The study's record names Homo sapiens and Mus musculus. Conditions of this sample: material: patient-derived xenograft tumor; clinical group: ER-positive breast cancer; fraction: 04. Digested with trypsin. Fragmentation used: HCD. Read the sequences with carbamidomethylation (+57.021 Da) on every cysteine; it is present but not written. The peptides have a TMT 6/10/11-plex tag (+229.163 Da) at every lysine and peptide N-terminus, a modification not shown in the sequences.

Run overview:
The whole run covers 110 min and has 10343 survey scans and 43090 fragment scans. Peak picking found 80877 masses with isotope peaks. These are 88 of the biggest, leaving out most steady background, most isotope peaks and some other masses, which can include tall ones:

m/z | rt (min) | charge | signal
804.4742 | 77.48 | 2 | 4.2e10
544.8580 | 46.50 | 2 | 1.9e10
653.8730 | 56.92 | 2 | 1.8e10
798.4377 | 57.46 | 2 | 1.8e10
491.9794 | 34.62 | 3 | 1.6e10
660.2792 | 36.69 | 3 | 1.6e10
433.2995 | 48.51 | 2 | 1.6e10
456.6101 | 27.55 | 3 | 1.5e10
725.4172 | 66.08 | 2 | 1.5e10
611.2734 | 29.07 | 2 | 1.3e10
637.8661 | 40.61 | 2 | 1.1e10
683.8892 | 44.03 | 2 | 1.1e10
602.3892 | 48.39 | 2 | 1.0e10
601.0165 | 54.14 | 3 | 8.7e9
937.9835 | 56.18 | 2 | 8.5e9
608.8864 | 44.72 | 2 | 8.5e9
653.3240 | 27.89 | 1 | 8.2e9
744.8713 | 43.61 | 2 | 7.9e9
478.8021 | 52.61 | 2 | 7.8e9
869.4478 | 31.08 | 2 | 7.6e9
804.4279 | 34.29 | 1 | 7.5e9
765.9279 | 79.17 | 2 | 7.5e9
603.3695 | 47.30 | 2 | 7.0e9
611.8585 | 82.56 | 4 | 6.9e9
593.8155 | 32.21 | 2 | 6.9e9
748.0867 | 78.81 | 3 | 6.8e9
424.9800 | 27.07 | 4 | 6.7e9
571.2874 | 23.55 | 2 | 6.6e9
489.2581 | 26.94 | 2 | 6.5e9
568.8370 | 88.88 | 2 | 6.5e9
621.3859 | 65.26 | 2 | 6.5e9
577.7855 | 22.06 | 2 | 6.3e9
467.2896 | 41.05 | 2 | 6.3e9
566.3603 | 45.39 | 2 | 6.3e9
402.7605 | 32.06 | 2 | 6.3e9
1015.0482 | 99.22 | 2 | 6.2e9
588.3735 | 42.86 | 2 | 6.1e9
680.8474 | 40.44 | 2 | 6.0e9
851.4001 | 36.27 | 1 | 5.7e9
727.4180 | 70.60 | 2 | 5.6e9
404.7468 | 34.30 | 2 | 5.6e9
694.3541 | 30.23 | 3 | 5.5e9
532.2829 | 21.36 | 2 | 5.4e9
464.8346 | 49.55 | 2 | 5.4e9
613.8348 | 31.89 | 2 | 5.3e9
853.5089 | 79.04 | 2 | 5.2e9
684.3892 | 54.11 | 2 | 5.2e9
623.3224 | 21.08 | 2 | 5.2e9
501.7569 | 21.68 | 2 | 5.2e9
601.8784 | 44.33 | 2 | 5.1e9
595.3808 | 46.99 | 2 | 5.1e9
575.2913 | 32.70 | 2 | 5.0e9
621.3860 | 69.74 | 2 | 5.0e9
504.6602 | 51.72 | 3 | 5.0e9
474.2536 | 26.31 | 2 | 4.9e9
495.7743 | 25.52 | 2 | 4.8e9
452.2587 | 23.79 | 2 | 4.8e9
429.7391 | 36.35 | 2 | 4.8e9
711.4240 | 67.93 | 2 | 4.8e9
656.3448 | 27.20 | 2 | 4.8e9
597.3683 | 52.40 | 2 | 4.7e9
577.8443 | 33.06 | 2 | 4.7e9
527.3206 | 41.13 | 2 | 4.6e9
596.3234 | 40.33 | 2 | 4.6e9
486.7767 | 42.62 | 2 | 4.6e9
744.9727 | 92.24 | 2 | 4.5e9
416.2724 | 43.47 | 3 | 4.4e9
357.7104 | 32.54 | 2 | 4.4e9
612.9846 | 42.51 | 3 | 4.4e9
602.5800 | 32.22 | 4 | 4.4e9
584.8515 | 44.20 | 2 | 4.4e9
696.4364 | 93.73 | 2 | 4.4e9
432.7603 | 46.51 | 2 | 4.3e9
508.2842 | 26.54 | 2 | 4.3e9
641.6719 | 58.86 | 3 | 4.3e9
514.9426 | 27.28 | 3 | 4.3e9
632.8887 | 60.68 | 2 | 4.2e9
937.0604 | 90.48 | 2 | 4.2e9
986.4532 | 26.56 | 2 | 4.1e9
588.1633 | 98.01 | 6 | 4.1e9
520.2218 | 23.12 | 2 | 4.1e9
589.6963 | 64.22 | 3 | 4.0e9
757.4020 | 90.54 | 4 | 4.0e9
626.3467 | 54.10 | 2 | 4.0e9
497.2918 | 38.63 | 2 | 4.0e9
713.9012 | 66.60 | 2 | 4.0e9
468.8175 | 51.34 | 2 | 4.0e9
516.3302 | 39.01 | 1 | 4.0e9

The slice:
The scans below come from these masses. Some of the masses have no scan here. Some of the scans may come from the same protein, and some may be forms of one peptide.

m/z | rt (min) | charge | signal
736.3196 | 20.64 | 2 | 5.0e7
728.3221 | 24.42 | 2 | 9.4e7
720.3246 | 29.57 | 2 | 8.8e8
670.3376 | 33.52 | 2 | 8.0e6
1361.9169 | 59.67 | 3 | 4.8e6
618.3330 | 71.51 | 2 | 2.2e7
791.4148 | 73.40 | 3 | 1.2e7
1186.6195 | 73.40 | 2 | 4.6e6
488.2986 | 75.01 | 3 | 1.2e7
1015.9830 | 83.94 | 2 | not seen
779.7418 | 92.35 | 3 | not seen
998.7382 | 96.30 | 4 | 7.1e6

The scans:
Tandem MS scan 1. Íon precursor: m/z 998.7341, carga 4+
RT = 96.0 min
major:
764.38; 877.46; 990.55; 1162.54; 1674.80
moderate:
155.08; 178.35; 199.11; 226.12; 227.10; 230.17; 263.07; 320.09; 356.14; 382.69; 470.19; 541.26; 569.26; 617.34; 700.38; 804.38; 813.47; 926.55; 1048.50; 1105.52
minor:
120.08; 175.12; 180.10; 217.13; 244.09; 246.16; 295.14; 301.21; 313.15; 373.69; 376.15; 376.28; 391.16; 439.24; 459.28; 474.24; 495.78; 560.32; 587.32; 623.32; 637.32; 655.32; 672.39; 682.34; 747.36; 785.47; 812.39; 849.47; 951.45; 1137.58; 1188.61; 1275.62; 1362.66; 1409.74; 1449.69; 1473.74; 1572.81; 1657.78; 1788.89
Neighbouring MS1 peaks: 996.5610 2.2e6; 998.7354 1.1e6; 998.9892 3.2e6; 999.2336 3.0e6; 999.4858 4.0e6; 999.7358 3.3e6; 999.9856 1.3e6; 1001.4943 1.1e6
Putative peptide: ASATGM[+15.9949]IIM[+15.9949]DGVEVPEENVLPGASSLGGPFGCLNNAR [high, 99%]
Source protein: Glutaryl-CoA dehydrogenase, mitochondrial (GCDH, Q92947, Homo sapiens)
Peak annotations: 175.12 y1 | 246.16 y2 | 474.24 y4 | 587.32 y5 | 747.36 y6 | 804.38 y7 | 951.45 y8 | 1048.50 y9 | 1105.52 y10 | 1162.54 y11 | 1275.62 y12 | 1362.66 y13 | 1449.69 y14 | 1674.80 y17 | 301.21 b1 | 459.28 b3 | 560.32 b4 | 617.34 b5 | 764.38 b6 | 877.46 b7 | 990.55 b8 | 1137.58 b9 | 1657.78 y17-NH3 | 700.38 b6-CH4SO | 813.47 b7-CH4SO | 926.55 b8-CH4SO | 1188.61 b10-CH4SO | 1473.74 b13-CH4SO | 1572.81 b14-CH4SO | 849.47 a7 | 155.08 int. PG | 199.11 int. PE-CO | 226.12 int. PGA | 227.10 int. PE | 244.09 int. EN | 263.07 int. M[+15.9949]D | 313.15 int. PGAS | 320.09 int. M[+15.9949]DG | 356.14 int. PEE | 376.15 int. IM[+15.9949]D | 470.19 int. PEEN | 569.26 int. PEENV | 682.34 int. PEENVL | 120.08 imm(F) | 230.17 tag ion

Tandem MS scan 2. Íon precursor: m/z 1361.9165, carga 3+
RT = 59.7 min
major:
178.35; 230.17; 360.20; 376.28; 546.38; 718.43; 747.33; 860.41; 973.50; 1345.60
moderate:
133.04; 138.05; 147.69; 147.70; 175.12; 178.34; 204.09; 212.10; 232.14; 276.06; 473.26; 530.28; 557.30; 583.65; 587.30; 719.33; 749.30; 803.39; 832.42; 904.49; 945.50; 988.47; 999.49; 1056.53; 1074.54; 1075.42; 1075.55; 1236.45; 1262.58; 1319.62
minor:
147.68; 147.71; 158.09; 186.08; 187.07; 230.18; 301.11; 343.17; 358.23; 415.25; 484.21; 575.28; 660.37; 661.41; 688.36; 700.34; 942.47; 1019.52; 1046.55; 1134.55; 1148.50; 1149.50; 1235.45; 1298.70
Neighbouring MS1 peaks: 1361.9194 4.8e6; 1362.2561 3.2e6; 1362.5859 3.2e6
Putative peptide: QDNCLLTPNSGQEDADN[+0.9840]DGVGDQCDDDADGDGIK at M+1 [very low, 30%]; alternatively QDNCLLTPN[+0.9840]SGQEDADNDGVGDQCDDDADGDGIK at M+1 [very low, 25%]; alternatively QDNCLLTPNSGQEDADNDGVGDQCDDDADGDGIK at M+2 [very low, 20%]; alternatively QDNCLLTPNSGQEDADNDGVGDQ[+0.9840]CDDDADGDGIK at M+1 [very low, 5%]
The 1 Da shift has two readings: isotope or deamidation.
Source protein: Thrombospondin-3 (THBS3, P49746, Homo sapiens)
Peak annotations (best match): 376.28 y1 | 546.38 y3 | 661.41 y4 | 718.43 y5 | 904.49 y7 | 1019.52 y8 | 1134.55 y9 | 358.23 b1 | 473.26 b2 | 587.30 b3 | 747.33 b4 | 860.41 b5 | 973.50 b6 | 1074.54 b7 | 1056.53 b7-H2O | 719.33 a4 | 832.42 a5 | 945.50 a6 | 1046.55 a7 | 301.11 int. GDQ | 484.21 int. PNSGQ | 133.04 imm(C(cam)) | 230.17 tag ion | 1075.55 b7 iso1

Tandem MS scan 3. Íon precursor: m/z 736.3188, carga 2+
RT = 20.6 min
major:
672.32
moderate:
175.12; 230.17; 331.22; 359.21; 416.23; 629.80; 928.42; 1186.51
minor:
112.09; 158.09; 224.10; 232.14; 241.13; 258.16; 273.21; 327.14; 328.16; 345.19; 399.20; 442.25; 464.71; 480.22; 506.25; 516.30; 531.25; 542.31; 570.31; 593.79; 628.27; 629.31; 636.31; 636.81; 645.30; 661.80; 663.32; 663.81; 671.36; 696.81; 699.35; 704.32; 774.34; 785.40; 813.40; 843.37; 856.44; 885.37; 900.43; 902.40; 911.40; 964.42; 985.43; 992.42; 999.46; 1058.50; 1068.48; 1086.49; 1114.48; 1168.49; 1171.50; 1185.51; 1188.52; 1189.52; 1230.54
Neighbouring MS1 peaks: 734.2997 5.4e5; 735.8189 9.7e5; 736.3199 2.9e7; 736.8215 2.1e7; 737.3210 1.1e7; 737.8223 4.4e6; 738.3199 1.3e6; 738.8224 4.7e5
Putative peptide: EM[+15.9949]QENDASM[+15.9949]R [fairly high, 90%]
Source protein: Cytochrome b-c1 complex subunit 1, mitochondrial (UQCRC1, P31930, Homo sapiens)
Peak annotations: 175.12 y1 | 480.22 y4 | 359.21 b1 | 506.25 b2 | 992.42 b6 | 158.09 y1-NH3 | 258.16 y2-CH4SO | 345.19 y3-CH4SO | 416.23 y4-CH4SO | 531.25 y5-CH4SO | 645.30 y6-CH4SO | 774.34 y7-CH4SO | 902.40 y8-CH4SO | 442.25 b2-CH4SO | 570.31 b3-CH4SO | 699.35 b4-CH4SO | 813.40 b5-CH4SO | 928.42 b6-CH4SO | 999.46 b7-CH4SO | 1086.49 b8-CH4SO | 331.22 a1 | 964.42 a6 | 704.32 parent-CH4SO++ | 112.09 imm(R-NH3) | 230.17 tag ion

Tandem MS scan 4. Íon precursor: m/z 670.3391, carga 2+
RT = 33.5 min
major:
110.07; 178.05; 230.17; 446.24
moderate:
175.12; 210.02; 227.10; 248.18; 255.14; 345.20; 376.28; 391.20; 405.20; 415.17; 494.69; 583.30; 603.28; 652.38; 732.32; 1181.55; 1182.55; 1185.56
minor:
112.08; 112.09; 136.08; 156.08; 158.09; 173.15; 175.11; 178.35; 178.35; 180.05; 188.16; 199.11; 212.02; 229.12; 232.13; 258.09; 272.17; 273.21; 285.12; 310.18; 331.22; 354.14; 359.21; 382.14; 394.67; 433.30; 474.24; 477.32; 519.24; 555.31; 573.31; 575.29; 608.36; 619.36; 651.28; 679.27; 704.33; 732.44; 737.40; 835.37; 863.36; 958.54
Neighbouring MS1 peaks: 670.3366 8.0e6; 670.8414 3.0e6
Putative peptide: DEEEMTK [fairly high, 90%]
Source protein: Cell division cycle and apoptosis regulator protein 1 (CCAR1, Q8IX12, Homo sapiens)
Peak annotations: 376.28 y1 | 477.32 y2 | 608.36 y3 | 737.40 y4 | 345.20 b1 | 474.24 b2 | 603.28 b3 | 732.32 b4 | 863.36 b5 | 446.24 a2 | 575.29 a3 | 704.33 a4 | 835.37 a5 | 230.17 tag ion

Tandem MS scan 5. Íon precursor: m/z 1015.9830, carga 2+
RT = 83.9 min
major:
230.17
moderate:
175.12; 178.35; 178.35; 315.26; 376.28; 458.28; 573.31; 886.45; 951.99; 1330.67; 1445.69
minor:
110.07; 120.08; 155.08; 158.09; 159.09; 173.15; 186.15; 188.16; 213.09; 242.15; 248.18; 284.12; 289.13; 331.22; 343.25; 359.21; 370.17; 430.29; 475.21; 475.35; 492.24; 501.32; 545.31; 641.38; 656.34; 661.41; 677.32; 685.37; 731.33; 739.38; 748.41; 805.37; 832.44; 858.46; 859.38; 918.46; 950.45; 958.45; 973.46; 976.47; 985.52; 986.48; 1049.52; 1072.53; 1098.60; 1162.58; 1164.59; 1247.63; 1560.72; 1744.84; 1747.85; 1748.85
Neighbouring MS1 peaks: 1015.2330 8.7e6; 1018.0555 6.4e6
Putative peptide: IDDM[+15.9949]M[+15.9949]FVLQGQWMR [high, 99%]
Source protein: Cytochrome b-c1 complex subunit 1, mitochondrial (UQCRC1, P31930, Homo sapiens)
Peak annotations: 175.12 y1 | 492.24 y3 | 677.32 y5 | 805.37 y6 | 918.46 y7 | 1164.59 y9 | 343.25 b1 | 458.28 b2 | 573.31 b3 | 158.09 y1-NH3 | 289.13 y2-NH3 | 475.21 y3-NH3 | 1247.63 y10-CH4SO | 656.34 b4-CH4SO | 950.45 b6-CH4SO | 1049.52 b7-CH4SO | 315.26 a1 | 430.29 a2 | 545.31 a3 | 120.08 imm(F) | 159.09 imm(W) | 230.17 tag ion

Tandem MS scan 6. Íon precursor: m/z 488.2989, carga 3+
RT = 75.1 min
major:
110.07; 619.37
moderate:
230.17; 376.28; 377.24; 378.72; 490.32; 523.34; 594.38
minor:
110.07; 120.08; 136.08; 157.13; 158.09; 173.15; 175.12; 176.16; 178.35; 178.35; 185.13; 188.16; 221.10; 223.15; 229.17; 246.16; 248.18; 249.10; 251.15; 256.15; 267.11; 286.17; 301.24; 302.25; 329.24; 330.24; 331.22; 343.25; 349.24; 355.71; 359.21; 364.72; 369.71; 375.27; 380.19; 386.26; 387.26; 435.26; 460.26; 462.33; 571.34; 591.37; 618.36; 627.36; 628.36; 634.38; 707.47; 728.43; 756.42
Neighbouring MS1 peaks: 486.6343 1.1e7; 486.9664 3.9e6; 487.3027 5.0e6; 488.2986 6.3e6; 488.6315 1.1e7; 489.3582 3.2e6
Putative peptide: FLEHLAFK [high, 99%]
Source protein: Cytochrome b-c1 complex subunit 1, mitochondrial (UQCRC1, P31930, Homo sapiens)
Peak annotations: 376.28 y1 | 523.34 y2 | 594.38 y3 | 707.47 y4 | 377.24 b1 | 490.32 b2 | 619.37 b3 | 756.42 b4 | 378.72 b4++ | 435.26 b5++ | 369.71 b4-H2O++ | 349.24 a1 | 462.33 a2 | 591.37 a3 | 728.43 a4 | 157.13 int. LA-CO | 185.13 int. LA | 223.15 int. HL-CO | 249.10 int. EH-H2O | 251.15 int. HL | 267.11 int. EH | 380.19 int. LEH | 110.07 imm(H) | 120.08 imm(F) | 230.17 tag ion

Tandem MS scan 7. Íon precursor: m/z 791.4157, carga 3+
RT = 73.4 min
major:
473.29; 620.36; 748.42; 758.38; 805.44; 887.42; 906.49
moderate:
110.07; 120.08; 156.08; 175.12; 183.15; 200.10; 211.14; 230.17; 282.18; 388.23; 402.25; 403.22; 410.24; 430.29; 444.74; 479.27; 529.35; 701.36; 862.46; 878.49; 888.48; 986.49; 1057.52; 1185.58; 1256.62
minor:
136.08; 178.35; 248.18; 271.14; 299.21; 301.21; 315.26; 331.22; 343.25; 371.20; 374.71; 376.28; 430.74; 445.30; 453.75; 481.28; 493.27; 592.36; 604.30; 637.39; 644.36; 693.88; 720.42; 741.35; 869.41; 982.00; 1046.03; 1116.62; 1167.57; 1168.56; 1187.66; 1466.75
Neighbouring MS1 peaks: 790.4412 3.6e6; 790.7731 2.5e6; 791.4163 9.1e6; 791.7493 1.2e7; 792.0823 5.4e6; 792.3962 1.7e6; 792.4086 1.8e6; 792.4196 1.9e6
Putative peptide: ATAFQGTPLAQAVEGPSENVR [high, 99%]
Source protein: Cytochrome b-c1 complex subunit 1, mitochondrial (UQCRC1, P31930, Homo sapiens)
Peak annotations: 175.12 y1 | 388.23 y3 | 604.30 y5 | 701.36 y6 | 758.38 y7 | 887.42 y8 | 986.49 y9 | 1057.52 y10 | 1185.58 y11 | 1256.62 y12 | 1466.75 y14 | 301.21 b1 | 402.25 b2 | 473.29 b3 | 620.36 b4 | 748.42 b5 | 805.44 b6 | 906.49 b7 | 1116.62 b9 | 1187.66 b10 | 371.20 y3-NH3 | 741.35 y7-NH3 | 869.41 y8-H2O | 1167.57 y11-H2O | 1168.56 y11-NH3 | 888.48 b7-H2O | 445.30 a3 | 592.36 a4 | 720.42 a5 | 878.49 a7 | 183.15 int. PL-CO | 200.10 int. AQ | 211.14 int. PL | 271.14 int. AQA | 282.18 int. PLA | 410.24 int. PLAQ | 481.28 int. PLAQA | 120.08 imm(F) | 230.17 tag ion

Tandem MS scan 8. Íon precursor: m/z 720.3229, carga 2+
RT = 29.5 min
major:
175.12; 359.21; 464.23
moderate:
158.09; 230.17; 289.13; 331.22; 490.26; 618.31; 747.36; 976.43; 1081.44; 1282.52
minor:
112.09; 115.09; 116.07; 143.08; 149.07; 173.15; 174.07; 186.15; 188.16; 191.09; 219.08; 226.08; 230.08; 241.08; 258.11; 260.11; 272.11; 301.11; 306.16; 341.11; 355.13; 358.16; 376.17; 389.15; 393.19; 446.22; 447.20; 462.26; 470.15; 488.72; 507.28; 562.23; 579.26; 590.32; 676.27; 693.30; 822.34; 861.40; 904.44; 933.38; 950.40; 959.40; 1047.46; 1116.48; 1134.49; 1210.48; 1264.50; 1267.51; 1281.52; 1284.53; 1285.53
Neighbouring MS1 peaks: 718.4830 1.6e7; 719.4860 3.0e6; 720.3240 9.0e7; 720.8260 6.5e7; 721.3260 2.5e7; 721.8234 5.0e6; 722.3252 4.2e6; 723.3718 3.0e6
Putative peptide: EMQENDASMR [high, 99%]
Source protein: Cytochrome b-c1 complex subunit 1, mitochondrial (UQCRC1, P31930, Homo sapiens)
Peak annotations: 175.12 y1 | 306.16 y2 | 393.19 y3 | 464.23 y4 | 579.26 y5 | 693.30 y6 | 822.34 y7 | 950.40 y8 | 1081.44 y9 | 359.21 b1 | 490.26 b2 | 618.31 b3 | 747.36 b4 | 861.40 b5 | 976.43 b6 | 1047.46 b7 | 1134.49 b8 | 158.09 y1-NH3 | 289.13 y2-NH3 | 376.17 y3-NH3 | 446.22 y4-H2O | 447.20 y4-NH3 | 562.23 y5-NH3 | 676.27 y6-NH3 | 933.38 y8-NH3 | 959.40 b6-NH3 | 1116.48 b8-H2O | 331.22 a1 | 462.26 a2 | 590.32 a3 | 191.09 int. SM-CO | 219.08 int. SM | 230.08 int. ND | 258.11 int. QE | 260.11 int. MQ | 301.11 int. NDA | 389.15 int. MQE | 112.09 imm(R-NH3) | 230.17 tag ion

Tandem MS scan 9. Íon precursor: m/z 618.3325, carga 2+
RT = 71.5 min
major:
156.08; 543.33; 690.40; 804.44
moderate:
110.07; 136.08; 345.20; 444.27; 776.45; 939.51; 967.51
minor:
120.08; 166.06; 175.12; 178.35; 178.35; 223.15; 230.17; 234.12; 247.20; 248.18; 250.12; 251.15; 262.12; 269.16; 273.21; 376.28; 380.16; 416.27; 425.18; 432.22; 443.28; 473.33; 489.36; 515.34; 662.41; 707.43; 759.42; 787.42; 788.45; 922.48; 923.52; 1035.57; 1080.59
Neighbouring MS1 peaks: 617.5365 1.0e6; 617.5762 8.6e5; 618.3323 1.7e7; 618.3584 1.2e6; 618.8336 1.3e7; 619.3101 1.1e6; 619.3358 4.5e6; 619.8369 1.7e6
Putative peptide: DVVFNYLH [high, 99%]
Source protein: Cytochrome b-c1 complex subunit 1, mitochondrial (UQCRC1, P31930, Homo sapiens)
Peak annotations: 156.08 y1 | 269.16 y2 | 432.22 y3 | 345.20 b1 | 444.27 b2 | 543.33 b3 | 690.40 b4 | 804.44 b5 | 967.51 b6 | 1080.59 b7 | 251.15 y2-H2O | 787.42 b5-NH3 | 416.27 a2 | 515.34 a3 | 662.41 a4 | 776.45 a5 | 939.51 a6 | 234.12 int. FN-CO | 262.12 int. FN | 425.18 int. FNY | 110.07 imm(H) | 120.08 imm(F) | 136.08 imm(Y) | 230.17 tag ion

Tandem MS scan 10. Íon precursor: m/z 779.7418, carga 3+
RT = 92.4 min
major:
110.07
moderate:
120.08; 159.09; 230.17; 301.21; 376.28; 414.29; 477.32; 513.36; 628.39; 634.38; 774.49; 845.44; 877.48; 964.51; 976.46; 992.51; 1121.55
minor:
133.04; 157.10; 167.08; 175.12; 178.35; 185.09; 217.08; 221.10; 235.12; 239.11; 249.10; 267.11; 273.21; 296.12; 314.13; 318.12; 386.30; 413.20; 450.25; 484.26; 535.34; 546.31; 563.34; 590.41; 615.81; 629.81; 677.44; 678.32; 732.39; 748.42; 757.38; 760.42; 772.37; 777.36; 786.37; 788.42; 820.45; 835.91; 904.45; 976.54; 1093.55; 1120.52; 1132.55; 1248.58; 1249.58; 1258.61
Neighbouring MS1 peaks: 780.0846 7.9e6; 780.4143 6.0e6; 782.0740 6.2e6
Putative peptide: YGIAWGVLGASEFCLHTAR [fairly high, 90%]
Source protein: Glutaryl-CoA dehydrogenase, mitochondrial (GCDH, Q92947, Homo sapiens)
Peak annotations: 175.12 y1 | 484.26 y4 | 757.38 y6 | 904.45 y7 | 1120.52 y9 | 1248.58 y11 | 450.25 b2 | 563.34 b3 | 634.38 b4 | 820.45 b5 | 877.48 b6 | 976.54 b7 | 535.34 a3 | 110.07 imm(H) | 120.08 imm(F) | 133.04 imm(C(cam)) | 159.09 imm(W) | 230.17 tag ion | 1249.58 y11 iso1

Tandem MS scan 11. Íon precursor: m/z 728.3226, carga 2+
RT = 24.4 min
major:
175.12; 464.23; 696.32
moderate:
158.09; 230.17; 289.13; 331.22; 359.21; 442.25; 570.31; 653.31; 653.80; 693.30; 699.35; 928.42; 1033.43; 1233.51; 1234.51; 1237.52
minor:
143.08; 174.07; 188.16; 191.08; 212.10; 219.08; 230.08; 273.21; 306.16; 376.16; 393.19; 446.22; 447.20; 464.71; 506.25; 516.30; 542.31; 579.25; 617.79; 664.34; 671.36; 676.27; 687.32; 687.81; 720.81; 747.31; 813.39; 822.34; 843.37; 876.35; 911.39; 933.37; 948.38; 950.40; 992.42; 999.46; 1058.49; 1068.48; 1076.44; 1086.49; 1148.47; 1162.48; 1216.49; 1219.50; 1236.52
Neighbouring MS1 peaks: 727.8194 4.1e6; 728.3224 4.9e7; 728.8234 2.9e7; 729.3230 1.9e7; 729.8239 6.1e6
Against scan 3, this peptide measures about 15.99 Da lighter. Shared peaks include that scan's b1, b2, b6 and y1. Shifted by that mass: that scan's y4 to 464.23.
Putative peptide: EM[+15.9949]QENDASMR [high, 99%]
Source protein: Cytochrome b-c1 complex subunit 1, mitochondrial (UQCRC1, P31930, Homo sapiens)
Peak annotations: 175.12 y1 | 306.16 y2 | 393.19 y3 | 464.23 y4 | 579.25 y5 | 693.30 y6 | 822.34 y7 | 950.40 y8 | 359.21 b1 | 506.25 b2 | 992.42 b6 | 158.09 y1-NH3 | 289.13 y2-NH3 | 376.16 y3-NH3 | 446.22 y4-H2O | 447.20 y4-NH3 | 676.27 y6-NH3 | 933.37 y8-NH3 | 1033.43 y9-CH4SO | 442.25 b2-CH4SO | 570.31 b3-CH4SO | 699.35 b4-CH4SO | 813.39 b5-CH4SO | 928.42 b6-CH4SO | 999.46 b7-CH4SO | 1086.49 b8-CH4SO | 331.22 a1 | 696.32 parent-CH4SO++ | 230.17 tag ion

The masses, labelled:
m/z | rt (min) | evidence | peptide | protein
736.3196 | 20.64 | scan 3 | EM[+15.9949]QENDASM[+15.9949]R | UQCRC1
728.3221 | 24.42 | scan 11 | EM[+15.9949]QENDASMR | UQCRC1
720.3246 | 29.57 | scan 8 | EMQENDASMR | UQCRC1
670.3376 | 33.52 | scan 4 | DEEEMTK | CCAR1
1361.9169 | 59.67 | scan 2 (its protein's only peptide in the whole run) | QDNCLLTPNSGQEDADN[+0.9840]DGVGDQCDDDADGDGIK at M+1 (uncertain) | THBS3 (rests on one peptide)
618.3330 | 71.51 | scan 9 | DVVFNYLH | UQCRC1
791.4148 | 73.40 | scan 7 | ATAFQGTPLAQAVEGPSENVR | UQCRC1
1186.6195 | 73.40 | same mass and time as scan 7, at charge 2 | ATAFQGTPLAQAVEGPSENVR | UQCRC1
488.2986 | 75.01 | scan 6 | FLEHLAFK | UQCRC1
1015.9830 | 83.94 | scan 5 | IDDM[+15.9949]M[+15.9949]FVLQGQWMR | UQCRC1
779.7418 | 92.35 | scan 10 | YGIAWGVLGASEFCLHTAR | GCDH
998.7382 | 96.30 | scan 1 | ASATGM[+15.9949]IIM[+15.9949]DGVEVPEENVLPGASSLGGPFGCLNNAR | GCDH

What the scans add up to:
- Scans 1 and 10: 2 peptides of Glutaryl-CoA dehydrogenase, mitochondrial (GCDH, Q92947, Homo sapiens). These scans cover residues 258-313 of its 438 residues.
- Scans 3, 5, 6, 7, 8, 9 and 11: 5 peptides of Cytochrome b-c1 complex subunit 1, mitochondrial (UQCRC1, P31930, Homo sapiens). These scans cover residues 92-99, 171-209 and 365-378 of its 480 residues.